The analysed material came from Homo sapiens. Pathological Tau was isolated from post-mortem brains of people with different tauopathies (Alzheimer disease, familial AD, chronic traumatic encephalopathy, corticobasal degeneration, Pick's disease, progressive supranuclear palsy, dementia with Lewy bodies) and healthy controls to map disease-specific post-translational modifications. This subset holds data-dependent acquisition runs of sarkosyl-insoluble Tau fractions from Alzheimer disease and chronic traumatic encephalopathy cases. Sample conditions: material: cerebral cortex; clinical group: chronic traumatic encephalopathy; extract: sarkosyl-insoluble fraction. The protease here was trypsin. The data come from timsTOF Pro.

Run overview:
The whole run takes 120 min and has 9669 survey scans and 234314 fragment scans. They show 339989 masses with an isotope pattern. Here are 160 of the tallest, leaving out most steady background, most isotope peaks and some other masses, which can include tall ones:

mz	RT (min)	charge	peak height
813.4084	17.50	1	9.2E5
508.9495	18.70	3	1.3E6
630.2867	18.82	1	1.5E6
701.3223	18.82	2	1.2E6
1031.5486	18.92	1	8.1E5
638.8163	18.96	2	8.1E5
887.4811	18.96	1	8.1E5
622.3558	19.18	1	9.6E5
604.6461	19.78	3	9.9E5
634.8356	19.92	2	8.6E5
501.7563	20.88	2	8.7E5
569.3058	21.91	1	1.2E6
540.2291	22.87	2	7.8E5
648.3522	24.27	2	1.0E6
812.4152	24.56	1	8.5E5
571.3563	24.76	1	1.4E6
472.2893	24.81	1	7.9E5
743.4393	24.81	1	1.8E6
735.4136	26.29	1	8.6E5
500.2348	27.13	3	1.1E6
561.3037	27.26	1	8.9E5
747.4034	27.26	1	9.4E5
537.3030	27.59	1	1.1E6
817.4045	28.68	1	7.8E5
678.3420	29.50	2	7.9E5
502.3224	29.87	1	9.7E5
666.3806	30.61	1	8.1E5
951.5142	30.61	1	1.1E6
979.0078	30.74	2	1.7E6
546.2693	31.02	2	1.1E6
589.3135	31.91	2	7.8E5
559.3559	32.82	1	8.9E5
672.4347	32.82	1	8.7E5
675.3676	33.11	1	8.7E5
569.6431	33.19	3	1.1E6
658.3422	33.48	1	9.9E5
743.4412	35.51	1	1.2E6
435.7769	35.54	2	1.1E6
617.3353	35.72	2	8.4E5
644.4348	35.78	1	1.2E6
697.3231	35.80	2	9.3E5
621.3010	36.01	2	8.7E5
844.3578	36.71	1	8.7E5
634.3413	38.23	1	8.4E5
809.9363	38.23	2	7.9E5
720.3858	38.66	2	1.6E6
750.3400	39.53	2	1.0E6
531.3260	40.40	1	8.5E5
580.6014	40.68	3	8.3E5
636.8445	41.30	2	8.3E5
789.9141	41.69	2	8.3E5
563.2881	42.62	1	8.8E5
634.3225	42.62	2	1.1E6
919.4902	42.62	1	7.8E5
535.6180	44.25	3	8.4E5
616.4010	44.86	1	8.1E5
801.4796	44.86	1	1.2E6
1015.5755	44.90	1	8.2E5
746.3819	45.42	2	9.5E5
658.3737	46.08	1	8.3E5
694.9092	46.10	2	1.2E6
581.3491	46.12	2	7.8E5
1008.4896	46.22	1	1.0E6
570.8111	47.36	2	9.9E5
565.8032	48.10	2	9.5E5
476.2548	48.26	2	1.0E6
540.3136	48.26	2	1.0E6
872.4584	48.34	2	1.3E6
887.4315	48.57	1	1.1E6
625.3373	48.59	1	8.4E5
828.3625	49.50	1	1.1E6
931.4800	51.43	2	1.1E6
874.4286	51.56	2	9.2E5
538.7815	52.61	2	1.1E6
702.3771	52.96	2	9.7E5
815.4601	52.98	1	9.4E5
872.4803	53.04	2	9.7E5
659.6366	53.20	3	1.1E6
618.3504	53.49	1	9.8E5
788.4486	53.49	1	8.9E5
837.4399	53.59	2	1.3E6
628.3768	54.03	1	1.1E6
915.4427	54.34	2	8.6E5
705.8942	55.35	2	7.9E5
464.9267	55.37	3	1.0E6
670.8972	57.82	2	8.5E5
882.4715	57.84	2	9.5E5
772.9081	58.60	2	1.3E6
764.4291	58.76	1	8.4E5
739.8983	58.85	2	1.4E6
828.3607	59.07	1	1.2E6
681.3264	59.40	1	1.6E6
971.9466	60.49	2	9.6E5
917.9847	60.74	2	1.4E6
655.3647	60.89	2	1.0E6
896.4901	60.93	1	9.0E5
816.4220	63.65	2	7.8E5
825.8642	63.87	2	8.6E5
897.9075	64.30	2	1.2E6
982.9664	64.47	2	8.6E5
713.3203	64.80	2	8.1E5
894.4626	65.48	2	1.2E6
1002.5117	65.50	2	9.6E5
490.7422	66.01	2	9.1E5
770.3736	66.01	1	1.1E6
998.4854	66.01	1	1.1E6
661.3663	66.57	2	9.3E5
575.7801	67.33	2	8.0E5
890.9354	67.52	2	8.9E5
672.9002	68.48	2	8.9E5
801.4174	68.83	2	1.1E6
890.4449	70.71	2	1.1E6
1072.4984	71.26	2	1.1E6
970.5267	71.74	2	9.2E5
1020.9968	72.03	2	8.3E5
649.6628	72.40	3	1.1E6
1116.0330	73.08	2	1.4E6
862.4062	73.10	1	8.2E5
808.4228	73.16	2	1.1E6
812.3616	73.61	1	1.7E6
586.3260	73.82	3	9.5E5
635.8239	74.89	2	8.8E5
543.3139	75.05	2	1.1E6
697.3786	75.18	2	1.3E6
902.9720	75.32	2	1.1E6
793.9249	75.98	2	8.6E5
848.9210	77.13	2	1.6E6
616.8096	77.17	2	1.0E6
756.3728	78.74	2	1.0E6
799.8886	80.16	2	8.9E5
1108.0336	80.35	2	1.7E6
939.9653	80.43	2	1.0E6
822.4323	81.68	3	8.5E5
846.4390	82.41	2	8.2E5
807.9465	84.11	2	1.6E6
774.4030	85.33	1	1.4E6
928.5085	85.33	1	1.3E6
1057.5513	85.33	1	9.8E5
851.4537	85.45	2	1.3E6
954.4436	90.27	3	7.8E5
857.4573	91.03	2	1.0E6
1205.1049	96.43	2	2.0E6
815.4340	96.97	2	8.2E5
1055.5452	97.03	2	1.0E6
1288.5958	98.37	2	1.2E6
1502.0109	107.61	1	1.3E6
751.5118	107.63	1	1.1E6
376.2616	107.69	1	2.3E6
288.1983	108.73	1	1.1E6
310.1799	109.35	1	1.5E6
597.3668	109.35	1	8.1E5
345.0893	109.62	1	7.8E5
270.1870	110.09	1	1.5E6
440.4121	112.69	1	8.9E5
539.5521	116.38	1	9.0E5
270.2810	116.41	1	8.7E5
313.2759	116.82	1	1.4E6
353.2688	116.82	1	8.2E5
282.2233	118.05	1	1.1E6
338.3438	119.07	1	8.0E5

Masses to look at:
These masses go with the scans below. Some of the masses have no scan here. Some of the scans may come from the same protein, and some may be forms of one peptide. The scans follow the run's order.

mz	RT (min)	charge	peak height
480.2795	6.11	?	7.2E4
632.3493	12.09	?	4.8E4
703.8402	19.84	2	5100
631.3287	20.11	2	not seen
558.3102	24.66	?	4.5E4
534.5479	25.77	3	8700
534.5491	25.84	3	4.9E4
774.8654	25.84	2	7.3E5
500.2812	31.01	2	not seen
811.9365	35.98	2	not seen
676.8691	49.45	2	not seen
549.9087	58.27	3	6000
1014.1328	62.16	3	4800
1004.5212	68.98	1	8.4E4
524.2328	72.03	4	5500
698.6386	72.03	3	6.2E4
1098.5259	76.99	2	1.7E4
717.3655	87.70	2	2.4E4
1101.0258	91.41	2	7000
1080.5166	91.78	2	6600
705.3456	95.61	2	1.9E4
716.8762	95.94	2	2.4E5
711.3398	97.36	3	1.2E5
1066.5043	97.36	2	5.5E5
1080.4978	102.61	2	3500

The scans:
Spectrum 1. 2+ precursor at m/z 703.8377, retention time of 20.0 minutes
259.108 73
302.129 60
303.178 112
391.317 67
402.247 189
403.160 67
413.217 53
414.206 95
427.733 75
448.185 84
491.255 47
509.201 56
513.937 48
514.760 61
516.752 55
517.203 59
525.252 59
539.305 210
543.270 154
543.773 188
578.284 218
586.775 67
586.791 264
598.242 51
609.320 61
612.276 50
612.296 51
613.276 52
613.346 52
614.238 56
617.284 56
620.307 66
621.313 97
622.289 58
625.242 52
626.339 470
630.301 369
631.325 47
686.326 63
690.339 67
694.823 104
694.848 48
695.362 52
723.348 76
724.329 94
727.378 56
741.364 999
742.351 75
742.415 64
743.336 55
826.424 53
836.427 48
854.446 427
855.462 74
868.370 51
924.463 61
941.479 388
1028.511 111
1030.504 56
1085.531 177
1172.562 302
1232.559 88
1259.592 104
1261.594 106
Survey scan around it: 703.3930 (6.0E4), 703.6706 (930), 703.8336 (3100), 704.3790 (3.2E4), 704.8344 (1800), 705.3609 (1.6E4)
Match: FSSGSSIDSHVQR
Match probability: 99%
Alternatives: none in contention
What each peak is: y(2) 303.178; y(3) 402.247; y(7) 2+ 427.733; b(5)-H2O 448.185; y(9) 2+ 514.760; y(4) 539.305; y(10) 2+ 543.270; y(10) 2+ iso1 543.773; y(11) 2+ 586.791; y(5)-NH3 609.320; y(5) 626.339; y(12) 2+ 630.301; precursor-H2O 2+ 694.823; y(6)-H2O 723.348; y(6)-NH3 724.329; y(6) 741.364; y(7)-H2O 836.427; y(7) 854.446; b(9) 868.370; y(8)-NH3 924.463; y(8) 941.479; y(9) 1028.511; y(10) 1085.531; y(11) 1172.562; b(12) 1232.559; y(12) 1259.592

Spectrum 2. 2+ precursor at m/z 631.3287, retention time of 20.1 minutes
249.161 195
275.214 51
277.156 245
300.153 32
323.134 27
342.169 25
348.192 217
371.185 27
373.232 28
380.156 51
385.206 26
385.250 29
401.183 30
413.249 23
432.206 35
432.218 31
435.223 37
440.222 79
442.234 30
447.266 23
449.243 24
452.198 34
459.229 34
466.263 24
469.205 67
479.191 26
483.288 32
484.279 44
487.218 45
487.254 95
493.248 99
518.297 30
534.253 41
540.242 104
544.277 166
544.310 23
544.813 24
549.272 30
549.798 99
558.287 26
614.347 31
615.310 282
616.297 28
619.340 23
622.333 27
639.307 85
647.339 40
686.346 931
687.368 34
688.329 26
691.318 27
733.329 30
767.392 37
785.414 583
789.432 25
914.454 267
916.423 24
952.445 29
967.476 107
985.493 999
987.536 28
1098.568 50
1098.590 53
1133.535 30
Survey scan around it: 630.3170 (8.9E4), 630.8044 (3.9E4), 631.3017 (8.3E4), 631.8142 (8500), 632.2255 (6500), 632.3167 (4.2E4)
Match: YLAEVAAGD[Dehydrated]DKK
Match probability: 45%
Alternatives: YLAEVAAGDD[Dehydrated]KK (45%)
The peaks do not settle the modification site.
What each peak is for the leading candidate: a(2) 249.161; b(2) 277.156; internal AEV 300.153; b(3) 348.192; b(4)-H2O 459.229; y(4) 487.254; y(10) 2+ 493.248; y(5) 544.277; b(11)-H2O 2+ 549.272; y(11) 2+ 549.798; b(5)-H2O 558.287; y(6) 615.310; b(6) 647.339; y(7) 686.346; y(8)-H2O 767.392; y(8) 785.414; y(9) 914.454; y(10)-H2O 967.476; y(10) 985.493; y(11) 1098.590

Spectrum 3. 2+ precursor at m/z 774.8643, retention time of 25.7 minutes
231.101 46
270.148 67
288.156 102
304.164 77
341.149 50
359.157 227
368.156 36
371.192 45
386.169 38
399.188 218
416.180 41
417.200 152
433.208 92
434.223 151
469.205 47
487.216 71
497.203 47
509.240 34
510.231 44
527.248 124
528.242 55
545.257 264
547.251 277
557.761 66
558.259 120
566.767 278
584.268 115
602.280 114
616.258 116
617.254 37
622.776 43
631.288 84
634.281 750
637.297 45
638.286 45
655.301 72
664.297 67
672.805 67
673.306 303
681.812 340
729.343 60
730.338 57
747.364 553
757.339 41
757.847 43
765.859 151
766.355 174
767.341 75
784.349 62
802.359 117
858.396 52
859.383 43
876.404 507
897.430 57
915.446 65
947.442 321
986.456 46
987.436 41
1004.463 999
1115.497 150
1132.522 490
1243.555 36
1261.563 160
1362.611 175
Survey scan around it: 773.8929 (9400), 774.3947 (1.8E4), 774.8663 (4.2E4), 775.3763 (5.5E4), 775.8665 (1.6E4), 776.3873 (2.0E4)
Match: SVTEQGAELSNEER
Match probability: 99%
Alternatives: none in contention
What each peak is: b(3)-H2O 270.148; b(3) 288.156; y(2) 304.164; internal TEQ 359.157; internal GAEL 371.192; internal EQGA 386.169; b(4)-H2O 399.188; y(3)-NH3 416.180; b(4) 417.200; y(3) 433.208; b(5)-H2O 527.248; b(5) 545.257; y(4) 547.251; y(10)-H2O 2+ 557.761; y(10)-NH3 2+ 558.259; y(10) 2+ 566.767; b(6)-H2O 584.268; b(6) 602.280; y(5)-NH3 617.254; y(11)-NH3 2+ 622.776; y(11) 2+ 631.288; y(5) 634.281; b(7)-H2O 655.301; y(12)-H2O 2+ 672.805; b(7) 673.306; y(12) 2+ 681.812; y(6)-H2O 729.343; y(6)-NH3 730.338; y(6) 747.364; precursor-H2O 2+ 765.859; precursor-NH3 2+ 766.355; b(8)-H2O 784.349; b(8) 802.359; y(7)-H2O 858.396; y(7)-NH3 859.383; y(7) 876.404; b(9)-H2O 897.430; b(9) 915.446; y(8) 947.442; y(9)-H2O 986.456; y(9)-NH3 987.436; y(9) 1004.463; y(10)-NH3 1115.497; y(10) 1132.522; y(11)-H2O 1243.555; y(11) 1261.563; y(12) 1362.611

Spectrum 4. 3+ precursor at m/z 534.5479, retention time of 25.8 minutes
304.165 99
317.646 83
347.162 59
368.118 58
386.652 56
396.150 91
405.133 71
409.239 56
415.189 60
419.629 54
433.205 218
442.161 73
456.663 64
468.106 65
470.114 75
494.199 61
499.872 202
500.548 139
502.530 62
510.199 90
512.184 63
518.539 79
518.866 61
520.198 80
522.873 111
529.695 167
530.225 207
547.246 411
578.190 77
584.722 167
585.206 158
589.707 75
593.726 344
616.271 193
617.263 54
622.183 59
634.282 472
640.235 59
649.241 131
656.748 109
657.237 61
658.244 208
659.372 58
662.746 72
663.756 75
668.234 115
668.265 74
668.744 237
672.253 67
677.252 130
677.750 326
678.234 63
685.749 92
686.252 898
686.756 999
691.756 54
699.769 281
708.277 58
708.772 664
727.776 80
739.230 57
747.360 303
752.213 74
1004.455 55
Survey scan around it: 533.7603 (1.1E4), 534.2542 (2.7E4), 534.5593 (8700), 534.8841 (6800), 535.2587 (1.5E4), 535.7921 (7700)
Match: no reliable match

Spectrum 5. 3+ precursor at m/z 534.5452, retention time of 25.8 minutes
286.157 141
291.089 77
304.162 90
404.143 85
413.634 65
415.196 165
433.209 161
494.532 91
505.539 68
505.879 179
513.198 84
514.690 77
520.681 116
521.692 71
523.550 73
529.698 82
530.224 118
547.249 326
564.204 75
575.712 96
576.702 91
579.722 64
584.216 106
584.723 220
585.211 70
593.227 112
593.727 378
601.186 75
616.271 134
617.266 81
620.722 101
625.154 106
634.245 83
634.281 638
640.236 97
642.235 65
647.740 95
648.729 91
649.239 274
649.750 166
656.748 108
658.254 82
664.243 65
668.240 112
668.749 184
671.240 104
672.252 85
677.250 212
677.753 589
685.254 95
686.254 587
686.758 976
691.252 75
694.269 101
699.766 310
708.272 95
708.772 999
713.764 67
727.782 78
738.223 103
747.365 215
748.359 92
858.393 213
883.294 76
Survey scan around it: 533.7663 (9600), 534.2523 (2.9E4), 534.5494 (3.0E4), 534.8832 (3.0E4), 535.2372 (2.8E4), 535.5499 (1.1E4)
Against scan 3, the neutral mass is about 52.90 Da heavier. Shared peaks include scan 3's y(2), y(3), y(4), y(5) and y(6). Shifted by that mass, divided by the ion's charge: that scan's y(10) 2+ to 593.227, y(12) 2+ to 708.272.
Match: SVTEQGAELSNEER with an iron(III) ion in place of three protons (+52.911 Da) (unlocalised)
Match probability: 90%
Alternatives: none in contention
What each peak is: y(2) 304.162; y(3)-H2O 415.196; y(3) 433.209; y(13) 3+ 505.539; y(9)-NH3 2+ 520.681; y(4)-NH3 530.224; y(4) 547.249; y(10)-H2O 2+ 584.216; y(10) 2+ 593.227; y(5)-H2O 616.271; y(5) 634.281; y(12) 2+ 708.272; y(6) 747.365

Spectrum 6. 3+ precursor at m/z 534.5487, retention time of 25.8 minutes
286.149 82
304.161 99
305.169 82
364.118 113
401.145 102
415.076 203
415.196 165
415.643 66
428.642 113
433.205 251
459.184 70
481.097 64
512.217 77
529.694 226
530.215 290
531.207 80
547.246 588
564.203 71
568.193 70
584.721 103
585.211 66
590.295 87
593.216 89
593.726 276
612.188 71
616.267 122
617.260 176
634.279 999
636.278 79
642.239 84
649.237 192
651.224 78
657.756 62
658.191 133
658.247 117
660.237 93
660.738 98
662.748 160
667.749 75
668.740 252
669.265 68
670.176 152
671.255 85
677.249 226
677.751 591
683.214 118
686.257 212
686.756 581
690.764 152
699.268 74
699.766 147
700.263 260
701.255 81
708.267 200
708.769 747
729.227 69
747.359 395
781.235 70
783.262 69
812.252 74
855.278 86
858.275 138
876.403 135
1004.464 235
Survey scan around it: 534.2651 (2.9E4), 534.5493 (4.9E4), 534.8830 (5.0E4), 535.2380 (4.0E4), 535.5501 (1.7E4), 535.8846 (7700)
The same precursor as scan 5 and at about the same time. A modification may sit on another residue here, which would move the fragments between the two sites. Shared peaks include scan 5's y(2), y(3), y(4), y(5), y(6) and y(12) 2+.
Match: SVTEQGAELSNEER plus an iron(III) ion in place of three protons (+52.911 Da), site not determined
Match probability: 90%
Alternatives: none in contention
What each peak is: y(2)-H2O 286.149; y(2) 304.161; y(3)-H2O 415.196; y(3) 433.205; y(4)-NH3 530.215; y(4) 547.246; y(5)-H2O 616.267; y(5) 634.279; y(12)-H2O 2+ 699.268; y(12) 2+ 708.267; y(6) 747.359; y(7) 876.403; y(9) 1004.464

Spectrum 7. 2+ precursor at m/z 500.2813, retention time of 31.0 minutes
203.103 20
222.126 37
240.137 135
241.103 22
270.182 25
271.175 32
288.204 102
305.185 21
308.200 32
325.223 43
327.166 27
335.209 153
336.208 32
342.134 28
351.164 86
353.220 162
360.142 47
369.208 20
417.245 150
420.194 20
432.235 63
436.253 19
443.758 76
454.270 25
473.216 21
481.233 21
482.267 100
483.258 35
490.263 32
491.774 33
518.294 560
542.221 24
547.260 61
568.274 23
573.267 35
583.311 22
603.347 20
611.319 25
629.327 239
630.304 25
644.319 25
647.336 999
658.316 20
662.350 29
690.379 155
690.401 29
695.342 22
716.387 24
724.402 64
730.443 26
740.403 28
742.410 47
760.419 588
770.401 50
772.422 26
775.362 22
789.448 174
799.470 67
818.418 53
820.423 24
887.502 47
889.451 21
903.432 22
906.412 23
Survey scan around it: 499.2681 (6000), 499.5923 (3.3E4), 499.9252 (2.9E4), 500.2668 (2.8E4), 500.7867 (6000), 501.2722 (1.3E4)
Match: [Glu->pyro-Glu]-EKIETELR
Match probability: 60%
Alternatives: anything else (40%)
What each peak is: b(2)-H2O 222.126; b(2) 240.137; y(2)-NH3 271.175; y(2) 288.204; a(3) 325.223; b(3)-H2O 335.209; b(3) 353.220; internal ETE 360.142; y(3) 417.245; y(7)-NH3 2+ 436.253; a(4) 454.270; b(4) 482.267; y(4) 518.294; b(5) 583.311; y(5)-H2O 629.327; y(5)-NH3 630.304; y(5) 647.336; y(6)-H2O 742.410; y(6) 760.419

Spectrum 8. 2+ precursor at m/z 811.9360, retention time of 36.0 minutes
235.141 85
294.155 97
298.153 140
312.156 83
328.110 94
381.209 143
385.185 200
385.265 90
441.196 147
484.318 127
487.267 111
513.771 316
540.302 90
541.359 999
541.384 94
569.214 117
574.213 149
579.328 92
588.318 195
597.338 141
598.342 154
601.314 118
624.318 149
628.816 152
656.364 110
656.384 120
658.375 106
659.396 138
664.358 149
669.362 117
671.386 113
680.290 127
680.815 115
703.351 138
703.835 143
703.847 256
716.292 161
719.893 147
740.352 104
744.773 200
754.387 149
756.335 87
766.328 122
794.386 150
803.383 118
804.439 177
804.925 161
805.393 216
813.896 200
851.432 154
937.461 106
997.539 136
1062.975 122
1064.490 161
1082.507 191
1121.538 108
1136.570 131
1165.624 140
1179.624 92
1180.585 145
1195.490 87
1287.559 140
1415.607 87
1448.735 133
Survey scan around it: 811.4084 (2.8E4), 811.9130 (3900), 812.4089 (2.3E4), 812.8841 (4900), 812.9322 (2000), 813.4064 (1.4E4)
Match: GQIQAVASPDDPIRR
Match probability: 90%
Alternatives: none in contention
What each peak is: internal DDPI 441.196; y(9) 2+ 513.771; y(4) 541.359; b(6)-H2O 579.328; b(6) 597.338; y(5) 656.384; y(6)-NH3 754.387; y(7)-NH3 851.432; b(11)-H2O 1064.490; b(11) 1082.507; y(11)-NH3 1179.624; b(14) 1448.735

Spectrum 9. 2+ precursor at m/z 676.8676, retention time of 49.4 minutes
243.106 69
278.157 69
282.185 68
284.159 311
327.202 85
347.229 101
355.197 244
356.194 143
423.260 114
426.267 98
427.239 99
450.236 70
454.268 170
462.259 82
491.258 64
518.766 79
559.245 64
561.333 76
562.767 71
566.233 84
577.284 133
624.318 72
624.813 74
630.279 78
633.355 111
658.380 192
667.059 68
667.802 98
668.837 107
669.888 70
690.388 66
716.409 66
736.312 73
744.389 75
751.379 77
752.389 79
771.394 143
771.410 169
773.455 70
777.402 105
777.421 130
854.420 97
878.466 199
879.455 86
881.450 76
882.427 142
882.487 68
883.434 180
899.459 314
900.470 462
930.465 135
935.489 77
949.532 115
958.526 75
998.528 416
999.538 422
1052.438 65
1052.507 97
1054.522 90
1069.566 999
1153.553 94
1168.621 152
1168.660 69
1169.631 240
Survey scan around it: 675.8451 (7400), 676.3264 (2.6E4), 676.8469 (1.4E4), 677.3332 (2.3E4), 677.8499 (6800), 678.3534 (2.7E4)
Match: SPVAVQNYAYLK
Match probability: 99%
Alternatives: none in contention
What each peak is: b(3) 284.159; a(4) 327.202; b(4) 355.197; y(3) 423.260; a(5) 426.267; y(7) 2+ 450.236; b(5) 454.268; y(8)-NH3 2+ 491.258; y(11) 2+ 633.355; y(6) 771.410; y(7)-NH3 882.427; y(7) 899.459; b(9) 930.465; y(8) 998.528; y(8) iso1 999.538; y(9) 1069.566; y(10) 1168.621

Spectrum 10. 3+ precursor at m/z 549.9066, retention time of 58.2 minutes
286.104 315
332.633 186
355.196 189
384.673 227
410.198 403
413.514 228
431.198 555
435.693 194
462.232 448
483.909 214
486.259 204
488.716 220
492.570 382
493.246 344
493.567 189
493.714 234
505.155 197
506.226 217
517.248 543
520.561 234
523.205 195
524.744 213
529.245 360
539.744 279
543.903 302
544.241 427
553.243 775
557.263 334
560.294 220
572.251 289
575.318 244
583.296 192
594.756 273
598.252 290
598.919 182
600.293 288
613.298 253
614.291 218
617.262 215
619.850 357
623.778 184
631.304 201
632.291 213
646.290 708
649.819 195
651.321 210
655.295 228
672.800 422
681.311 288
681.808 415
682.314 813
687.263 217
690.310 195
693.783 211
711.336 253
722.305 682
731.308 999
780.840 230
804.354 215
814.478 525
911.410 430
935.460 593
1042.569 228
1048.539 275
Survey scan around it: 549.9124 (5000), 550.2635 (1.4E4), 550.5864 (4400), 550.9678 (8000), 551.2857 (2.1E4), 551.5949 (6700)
Match: unidentified

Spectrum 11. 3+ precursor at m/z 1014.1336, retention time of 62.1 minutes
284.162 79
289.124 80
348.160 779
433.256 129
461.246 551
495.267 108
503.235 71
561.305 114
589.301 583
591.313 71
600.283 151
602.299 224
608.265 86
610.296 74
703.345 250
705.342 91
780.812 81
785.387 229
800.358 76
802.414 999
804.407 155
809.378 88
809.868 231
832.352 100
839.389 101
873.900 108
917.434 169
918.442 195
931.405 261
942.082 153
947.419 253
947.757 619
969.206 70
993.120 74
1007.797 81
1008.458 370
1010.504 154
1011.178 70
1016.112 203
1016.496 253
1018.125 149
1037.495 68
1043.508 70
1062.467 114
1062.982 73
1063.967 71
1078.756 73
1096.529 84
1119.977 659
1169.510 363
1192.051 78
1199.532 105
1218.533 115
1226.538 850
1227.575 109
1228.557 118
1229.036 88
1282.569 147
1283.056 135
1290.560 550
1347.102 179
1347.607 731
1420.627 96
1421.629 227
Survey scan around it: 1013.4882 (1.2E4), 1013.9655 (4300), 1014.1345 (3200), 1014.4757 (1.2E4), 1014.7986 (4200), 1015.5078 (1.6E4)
Match: SIM[Oxidation]IQNVDVYDEGPYTC[Propionamide]SVQTDNHPK
Match probability: 99%
Alternatives: none in contention
What each peak is: b(3)-CH4SO 284.162; b(3) 348.160; b(4) 461.246; y(4) 495.267; a(5) 561.305; b(5) 589.301; y(10) 2+ 600.283; y(5) 610.296; b(6) 703.345; b(7)-NH3 785.387; y(14)-H2O 2+ 800.358; b(7) 802.414; y(14) 2+ 809.378; y(7) 839.389; y(15) 2+ 873.900; b(8) 917.434; b(8) iso1 918.442; y(16) 2+ 931.405; y(24) 3+ 947.419; y(24) 3+ iso1 947.757; precursor-NH3 3+ 1008.458; b(9) 1016.496; y(18) 2+ 1062.467; y(19) 2+ 1119.977; y(20) 2+ 1169.510; y(10) 1199.532; y(21) 2+ 1226.538; y(11)-H2O 1282.569; y(22) 2+ 1290.560; y(23) 2+ 1347.102; y(24) 2+ 1420.627

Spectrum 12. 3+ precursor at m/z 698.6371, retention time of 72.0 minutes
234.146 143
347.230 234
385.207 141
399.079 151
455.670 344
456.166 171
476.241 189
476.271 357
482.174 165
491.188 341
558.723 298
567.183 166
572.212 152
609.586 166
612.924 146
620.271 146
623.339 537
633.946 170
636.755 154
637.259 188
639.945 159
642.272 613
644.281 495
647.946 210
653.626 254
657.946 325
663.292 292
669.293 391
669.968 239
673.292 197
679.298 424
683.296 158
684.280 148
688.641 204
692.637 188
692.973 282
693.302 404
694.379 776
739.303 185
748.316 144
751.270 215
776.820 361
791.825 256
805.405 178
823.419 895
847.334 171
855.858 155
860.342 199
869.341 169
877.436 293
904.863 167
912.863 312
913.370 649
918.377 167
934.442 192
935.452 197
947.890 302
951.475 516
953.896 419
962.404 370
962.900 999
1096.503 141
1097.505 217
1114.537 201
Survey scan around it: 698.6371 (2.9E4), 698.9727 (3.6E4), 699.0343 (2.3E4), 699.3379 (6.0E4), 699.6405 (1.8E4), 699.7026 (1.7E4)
Match: GIVDQSQQAYQEAFEISK with an iron(III) ion in place of three protons (+52.911 Da) (unlocalised)
Match probability: 90%
Alternatives: none in contention
What each peak is: y(2) 234.146; y(3) 347.230; y(8) 2+ 476.241; y(4) 476.271; y(5) 623.339; precursor-H2O 3+ 692.637; precursor-NH3 3+ 692.973; precursor-NH3 3+ iso1 693.302; y(6) 694.379; y(7)-H2O 805.405; y(7) 823.419; y(15) 2+ 912.863; y(15) 2+ iso1 913.370; y(8)-NH3 934.442; y(8)-NH3 iso1 935.452; y(8) 951.475; y(16)-NH3 2+ 953.896; y(16) 2+ 962.404; y(9)-NH3 1097.505; y(9) 1114.537

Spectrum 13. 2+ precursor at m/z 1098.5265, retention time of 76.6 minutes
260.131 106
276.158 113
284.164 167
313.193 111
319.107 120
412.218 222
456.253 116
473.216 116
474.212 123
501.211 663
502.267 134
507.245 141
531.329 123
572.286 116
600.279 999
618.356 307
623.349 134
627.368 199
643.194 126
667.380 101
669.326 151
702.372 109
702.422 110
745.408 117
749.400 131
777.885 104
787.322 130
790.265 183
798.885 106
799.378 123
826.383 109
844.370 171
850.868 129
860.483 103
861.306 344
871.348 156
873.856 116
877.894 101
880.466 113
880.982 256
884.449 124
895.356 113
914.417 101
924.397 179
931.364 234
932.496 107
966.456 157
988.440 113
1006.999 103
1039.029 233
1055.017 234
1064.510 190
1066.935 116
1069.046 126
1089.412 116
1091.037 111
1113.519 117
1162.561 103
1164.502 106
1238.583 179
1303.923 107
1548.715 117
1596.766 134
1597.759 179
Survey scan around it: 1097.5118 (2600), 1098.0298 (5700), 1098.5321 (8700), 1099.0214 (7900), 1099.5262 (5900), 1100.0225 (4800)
Match: [Glu->pyro-Glu]-EGQGFVSEDEYLEISDIKR
Match probability: 40%
Alternatives: anything else (60%)
What each peak is: a(5) 473.216; b(5) 501.211; y(4) 531.329; a(6) 572.286; b(6) 600.279; y(5) 618.356; y(13) 2+ 798.885; y(7) 860.483; b(9) 931.364; y(13) 1596.766; y(13) iso1 1597.759

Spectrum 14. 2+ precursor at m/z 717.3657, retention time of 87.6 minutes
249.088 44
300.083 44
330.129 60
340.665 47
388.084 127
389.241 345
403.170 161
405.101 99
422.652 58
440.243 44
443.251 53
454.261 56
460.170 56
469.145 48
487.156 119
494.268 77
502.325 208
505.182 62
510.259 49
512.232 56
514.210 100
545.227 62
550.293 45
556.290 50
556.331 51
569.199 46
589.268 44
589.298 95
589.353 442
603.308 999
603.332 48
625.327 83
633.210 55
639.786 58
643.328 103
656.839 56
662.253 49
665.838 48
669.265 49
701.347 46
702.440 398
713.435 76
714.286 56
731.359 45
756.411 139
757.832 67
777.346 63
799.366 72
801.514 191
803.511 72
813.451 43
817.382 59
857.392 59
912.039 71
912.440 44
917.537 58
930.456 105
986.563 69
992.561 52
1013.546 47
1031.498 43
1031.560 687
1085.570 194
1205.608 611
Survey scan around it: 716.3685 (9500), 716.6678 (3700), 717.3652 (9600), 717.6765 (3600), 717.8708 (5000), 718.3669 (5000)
Match: DIC[Propionamide]N[Deamidated]DVLSLLEK
Match probability: 98%
Alternatives: none in contention
What each peak is: internal N[Deamidated]DV 330.129; y(3) 389.241; b(3) 403.170; internal SLLE 443.251; y(4) 502.325; y(5) 589.353; y(10) 2+ 603.308; b(5) 633.210; y(6) 702.440; b(6)-H2O 714.286; y(7) 801.514; y(9)-H2O 1013.546; y(9) 1031.560; y(10) 1205.608

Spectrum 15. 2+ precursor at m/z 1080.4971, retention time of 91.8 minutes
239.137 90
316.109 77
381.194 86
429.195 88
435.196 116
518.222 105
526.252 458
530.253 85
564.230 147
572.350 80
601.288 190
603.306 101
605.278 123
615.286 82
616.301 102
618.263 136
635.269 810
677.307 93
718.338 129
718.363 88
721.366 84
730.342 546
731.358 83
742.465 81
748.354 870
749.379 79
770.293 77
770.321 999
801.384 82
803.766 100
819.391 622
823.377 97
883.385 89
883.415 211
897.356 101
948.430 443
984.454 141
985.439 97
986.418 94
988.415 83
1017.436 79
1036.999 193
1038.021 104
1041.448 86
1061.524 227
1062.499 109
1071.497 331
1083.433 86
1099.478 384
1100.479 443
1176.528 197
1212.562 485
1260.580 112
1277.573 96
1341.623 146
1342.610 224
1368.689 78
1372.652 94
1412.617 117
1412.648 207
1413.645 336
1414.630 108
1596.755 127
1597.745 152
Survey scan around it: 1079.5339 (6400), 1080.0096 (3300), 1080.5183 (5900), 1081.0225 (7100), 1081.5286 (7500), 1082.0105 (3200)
Match: TAFDEAIAELDTLS[Formyl]EESYK
Match probability: 85%
Alternatives: anything else (15%)
What each peak is: y(4) 526.252; b(5) 564.230; b(6) 635.269; b(7)-H2O 730.342; b(7) 748.354; y(6) 770.321; b(8)-H2O 801.384; b(8) 819.391; y(7) 883.415; b(9) 948.430; y(8) 984.454; y(17)-H2O 2+ 985.439; b(10) 1061.524; precursor-H2O 2+ 1071.497; y(9) 1099.478; y(9) iso1 1100.479; b(11) 1176.528; y(10) 1212.562; y(11) 1341.623; b(13)-H2O 1372.652; y(12) 1412.648; y(12) iso1 1413.645; y(14) 1596.755

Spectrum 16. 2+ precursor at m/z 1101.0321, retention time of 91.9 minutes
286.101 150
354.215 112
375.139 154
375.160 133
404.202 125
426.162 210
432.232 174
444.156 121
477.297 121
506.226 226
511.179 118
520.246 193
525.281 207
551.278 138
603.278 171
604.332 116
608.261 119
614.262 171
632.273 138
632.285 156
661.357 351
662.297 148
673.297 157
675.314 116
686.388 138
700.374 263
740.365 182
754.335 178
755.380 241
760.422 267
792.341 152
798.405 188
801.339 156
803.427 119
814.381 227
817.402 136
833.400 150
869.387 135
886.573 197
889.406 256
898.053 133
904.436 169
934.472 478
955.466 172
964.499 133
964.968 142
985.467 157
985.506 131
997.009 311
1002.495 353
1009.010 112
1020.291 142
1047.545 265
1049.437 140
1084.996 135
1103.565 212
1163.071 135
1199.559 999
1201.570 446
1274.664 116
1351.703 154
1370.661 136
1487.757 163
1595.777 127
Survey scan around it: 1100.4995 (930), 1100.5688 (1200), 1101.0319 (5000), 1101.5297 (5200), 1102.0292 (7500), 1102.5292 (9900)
Match: GILSC[Propionamide]EASAVPM[Oxidation]AEFQWFK
Match probability: 60%
Alternatives: anything else (40%)
What each peak is: y(5) 755.380; b(8)-H2O 814.381; y(7) 955.466; b(10) 1002.495; y(9) 1199.559
Apparently also in the isolation window: STSQGFC[Propionamide]FNILC[Propionamide]VGETGIGK, charge 2, m/z 1102.03; its peaks: y(6) 604.332; y(8) 760.422; y(9) 934.472; y(10) 1047.545

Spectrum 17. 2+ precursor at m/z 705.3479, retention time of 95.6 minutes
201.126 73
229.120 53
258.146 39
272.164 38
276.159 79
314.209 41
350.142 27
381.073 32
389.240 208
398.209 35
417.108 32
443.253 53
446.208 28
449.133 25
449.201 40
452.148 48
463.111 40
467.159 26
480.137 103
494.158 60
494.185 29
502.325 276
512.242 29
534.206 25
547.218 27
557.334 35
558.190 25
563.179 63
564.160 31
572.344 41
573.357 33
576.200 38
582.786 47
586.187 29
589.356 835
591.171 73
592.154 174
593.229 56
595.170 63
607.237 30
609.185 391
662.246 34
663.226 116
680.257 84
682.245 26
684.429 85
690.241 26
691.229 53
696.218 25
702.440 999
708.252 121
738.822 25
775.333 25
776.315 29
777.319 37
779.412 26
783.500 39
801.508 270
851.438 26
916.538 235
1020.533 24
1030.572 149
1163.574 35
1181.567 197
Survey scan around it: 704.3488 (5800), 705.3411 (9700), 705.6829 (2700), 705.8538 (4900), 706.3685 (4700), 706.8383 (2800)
Relative to scan 14, this peptide measures about 24.04 Da lighter. Shared peaks include scan 14's y(3), y(4), y(5), y(6) and y(7). Moved by the same mass: scan 14's b(5) to 609.185, y(10) to 1181.567.
Match: DIC[Trioxidation]NDVLSLLEK
Match probability: 90%
Alternatives: none in contention
What each peak is: a(2) 201.126; b(2) 229.120; y(2)-H2O 258.146; y(2) 276.159; internal LSL 314.209; internal C[Trioxidation]ND 381.073; y(3) 389.240; internal SLLE 443.253; internal C[Trioxidation]NDV 480.137; b(4) 494.158; y(4) 502.325; y(10)-NH3 2+ 582.786; y(5) 589.356; b(5)-H2O 591.171; b(5)-NH3 592.154; b(5) 609.185; a(6) 680.257; y(6)-H2O 684.429; b(6)-H2O 690.241; b(6)-NH3 691.229; y(6) 702.440; b(6) 708.252; y(7)-H2O 783.500; y(7) 801.508; y(8) 916.538; y(9) 1030.572; y(10)-H2O 1163.574; y(10) 1181.567

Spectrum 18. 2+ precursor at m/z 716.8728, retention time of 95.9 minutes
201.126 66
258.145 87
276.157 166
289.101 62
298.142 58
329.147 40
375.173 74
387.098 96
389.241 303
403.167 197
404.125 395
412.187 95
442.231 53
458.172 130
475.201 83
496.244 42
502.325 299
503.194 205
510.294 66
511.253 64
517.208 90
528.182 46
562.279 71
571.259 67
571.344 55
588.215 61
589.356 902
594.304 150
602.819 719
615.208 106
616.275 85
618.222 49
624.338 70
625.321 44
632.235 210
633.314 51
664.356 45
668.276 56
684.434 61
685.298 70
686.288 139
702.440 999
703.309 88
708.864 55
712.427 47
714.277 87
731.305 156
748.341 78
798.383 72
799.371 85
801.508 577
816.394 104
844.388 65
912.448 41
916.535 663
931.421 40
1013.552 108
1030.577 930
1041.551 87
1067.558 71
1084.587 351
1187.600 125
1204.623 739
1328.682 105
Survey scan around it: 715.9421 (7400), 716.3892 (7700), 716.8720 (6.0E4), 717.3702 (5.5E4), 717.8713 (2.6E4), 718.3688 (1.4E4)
Compared with scan 14, this peptide measures about 0.99 Da lighter. The peaks in common include scan 14's b(3), y(3), y(4), y(5), y(6) and y(7). Shifted by that mass, divided by the ion's charge: that scan's b(5) to 632.235, y(9) to 1030.577, y(10) to 1204.623, y(10) 2+ to 602.819.
Match: DIC[Propionamide]NDVLSLLEK
Match probability: 99%
Alternatives: none in contention
What each peak is: a(2) 201.126; y(2)-H2O 258.145; y(2) 276.157; internal NDV 329.147; a(3) 375.173; y(3) 389.241; b(3) 403.167; internal C[Propionamide]ND 404.125; internal NDVL 442.231; y(4) 502.325; internal C[Propionamide]NDV 503.194; b(4) 517.208; y(5)-H2O 571.344; y(5) 589.356; y(10)-NH3 2+ 594.304; y(10) 2+ 602.819; b(5)-NH3 615.208; b(5) 632.235; y(6)-H2O 684.434; y(6) 702.440; a(6) 703.309; b(6)-NH3 714.277; b(6) 731.305; y(7) 801.508; a(7) 816.394; b(7) 844.388; y(8) 916.535; b(8) 931.421; y(9)-NH3 1013.552; y(9) 1030.577; y(10)-NH3 1187.600; y(10) 1204.623

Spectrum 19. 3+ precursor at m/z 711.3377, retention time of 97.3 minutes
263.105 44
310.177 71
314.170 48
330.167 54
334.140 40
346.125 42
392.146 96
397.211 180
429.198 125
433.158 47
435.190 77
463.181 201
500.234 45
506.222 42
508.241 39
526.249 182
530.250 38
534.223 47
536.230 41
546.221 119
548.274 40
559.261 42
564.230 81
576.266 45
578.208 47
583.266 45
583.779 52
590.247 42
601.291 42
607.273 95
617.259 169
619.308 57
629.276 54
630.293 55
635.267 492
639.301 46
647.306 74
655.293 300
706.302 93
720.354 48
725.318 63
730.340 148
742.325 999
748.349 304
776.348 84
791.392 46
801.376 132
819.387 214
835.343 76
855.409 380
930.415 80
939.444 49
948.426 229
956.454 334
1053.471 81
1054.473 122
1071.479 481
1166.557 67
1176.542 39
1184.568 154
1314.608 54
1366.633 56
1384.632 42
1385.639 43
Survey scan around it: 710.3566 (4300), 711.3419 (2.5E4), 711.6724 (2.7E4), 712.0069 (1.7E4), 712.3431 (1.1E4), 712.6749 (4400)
Against scan 15, this peptide measures about 27.99 Da lighter. Shared peaks include scan 15's b(5), b(6), b(7), b(8), b(9), b(11) and y(4). Moved by the same mass: that scan's y(6) to 742.325, y(7) to 855.409, y(8) to 956.454, y(9) to 1071.479, y(10) to 1184.568.
Match: TAFDEAIAELDTLSEESYK
Match probability: 99%
Alternatives: none in contention
What each peak is: internal FD 263.105; y(2) 310.177; internal EAI 314.170; internal LDT 330.167; internal AFD 334.140; internal SEE 346.125; internal FDE 392.146; y(3) 397.211; internal DEAI 429.198; internal SEES 433.158; b(4) 435.190; internal AFDE 463.181; y(4)-H2O 508.241; y(4) 526.249; a(5) 536.230; b(5)-H2O 546.221; b(5) 564.230; y(10)-H2O 2+ 583.779; a(6) 607.273; b(6)-H2O 617.259; b(6) 635.267; y(5) 655.293; a(7) 720.354; b(7)-H2O 730.340; y(6) 742.325; b(7) 748.349; a(8) 791.392; b(8)-H2O 801.376; b(8) 819.387; y(7) 855.409; b(9)-H2O 930.415; b(9) 948.426; y(8) 956.454; y(9)-H2O 1053.471; y(9) 1071.479; y(10)-H2O 1166.557; b(11) 1176.542; y(10) 1184.568; y(12)-H2O 1366.633; y(12) 1384.632; y(12) iso1 1385.639

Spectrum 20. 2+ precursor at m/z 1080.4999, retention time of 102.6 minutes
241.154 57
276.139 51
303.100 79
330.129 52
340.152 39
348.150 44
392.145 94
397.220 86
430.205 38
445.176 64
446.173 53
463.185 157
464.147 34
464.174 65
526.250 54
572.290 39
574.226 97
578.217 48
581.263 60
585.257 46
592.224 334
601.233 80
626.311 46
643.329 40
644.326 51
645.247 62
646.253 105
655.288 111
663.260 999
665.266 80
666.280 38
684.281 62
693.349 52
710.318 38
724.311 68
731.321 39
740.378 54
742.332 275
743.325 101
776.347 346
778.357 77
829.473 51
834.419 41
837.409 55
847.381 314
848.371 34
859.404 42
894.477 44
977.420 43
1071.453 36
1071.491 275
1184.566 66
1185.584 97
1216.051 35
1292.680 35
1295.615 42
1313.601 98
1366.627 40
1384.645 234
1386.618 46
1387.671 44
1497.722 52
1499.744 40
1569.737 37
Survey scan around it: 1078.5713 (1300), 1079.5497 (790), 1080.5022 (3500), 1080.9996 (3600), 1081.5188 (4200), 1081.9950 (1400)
Compared with scan 19, the neutral mass is about 27.99 Da heavier. Recurring here: scan 19's y(4), y(5), y(6), y(9), y(10) and y(12). Moved by the same mass: that scan's b(4) to 463.185, b(5) to 592.224, b(6) to 663.260, b(7) to 776.347, b(8) to 847.381.
Match: [Formyl]-TAFDEAIAELDTLSEESYK
Match probability: 90%
Alternatives: none in contention
What each peak is: b(3) 348.150; internal FDE 392.145; b(4)-H2O 445.176; b(4) 463.185; y(4) 526.250; b(5) 592.224; b(6)-H2O 645.247; y(5) 655.288; b(6) 663.260; y(6)-H2O 724.311; y(13)-H2O 2+ 740.378; y(6) 742.332; b(7) 776.347; y(7)-H2O 837.409; b(8) 847.381; y(9) 1071.491; y(10) 1184.566; y(11)-H2O 1295.615; y(11) 1313.601; y(12)-H2O 1366.627; y(12) 1384.645; y(13) 1497.722

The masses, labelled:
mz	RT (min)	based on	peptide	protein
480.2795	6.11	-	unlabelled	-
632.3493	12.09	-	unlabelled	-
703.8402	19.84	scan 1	FSSGSSIDSHVQR	SGSM2
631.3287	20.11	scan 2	YLAEVAAGD[Dehydrated]DKK (site uncertain)	YWHAZ
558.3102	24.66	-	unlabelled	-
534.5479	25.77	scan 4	unlabelled	-
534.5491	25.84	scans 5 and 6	SVTEQGAELSNEER with an iron(III) ion in place of three protons (+52.911 Da) (unlocalised)	YWHAZ
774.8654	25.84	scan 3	SVTEQGAELSNEER	YWHAZ
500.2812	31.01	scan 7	[Glu->pyro-Glu]-EKIETELR (uncertain)	YWHAZ, if the peptide is right
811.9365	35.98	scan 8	GQIQAVASPDDPIRR	TCP11L1
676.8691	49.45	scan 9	SPVAVQNYAYLK	TCP11L1
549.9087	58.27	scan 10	unlabelled	-
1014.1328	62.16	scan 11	SIM[Oxidation]IQNVDVYDEGPYTC[Propionamide]SVQTDNHPK	OPCML
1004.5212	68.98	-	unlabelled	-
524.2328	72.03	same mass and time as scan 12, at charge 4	GIVDQSQQAYQEAFEISK plus an iron(III) ion in place of three protons (+52.911 Da), site not determined	YWHAZ
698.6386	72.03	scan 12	GIVDQSQQAYQEAFEISK with an iron(III) ion in place of three protons (+52.911 Da) (unlocalised)	YWHAZ
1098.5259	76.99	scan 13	[Glu->pyro-Glu]-EGQGFVSEDEYLEISDIKR (only a guess)	OPCML, if the peptide is right
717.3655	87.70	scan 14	DIC[Propionamide]N[Deamidated]DVLSLLEK	YWHAZ
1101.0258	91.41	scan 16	GILSC[Propionamide]EASAVPM[Oxidation]AEFQWFK (uncertain)	OPCML, if the peptide is right
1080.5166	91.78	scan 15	TAFDEAIAELDTLS[Formyl]EESYK	YWHAZ
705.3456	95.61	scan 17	DIC[Trioxidation]NDVLSLLEK	YWHAZ
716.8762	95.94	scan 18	DIC[Propionamide]NDVLSLLEK	YWHAZ
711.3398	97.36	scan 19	TAFDEAIAELDTLSEESYK	YWHAZ
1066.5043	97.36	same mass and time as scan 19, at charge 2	TAFDEAIAELDTLSEESYK	YWHAZ
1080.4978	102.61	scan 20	[Formyl]-TAFDEAIAELDTLSEESYK	YWHAZ

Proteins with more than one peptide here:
- Scans 2, 3, 5, 6, 12, 14, 15, 17, 18, 19 and 20: 5 peptides of 14-3-3 protein zeta/delta (YWHAZ, P63104). These scans cover residues 28-41, 92-103, 128-157 and 194-212 of its 245 residues. Scan 7 may belong here too.
- Scans 8 and 9: 2 peptides of T-complex protein 11-like protein 1 (TCP11L1, Q9NUJ3). These scans cover residues 300-311 and 426-440 of its 509 residues.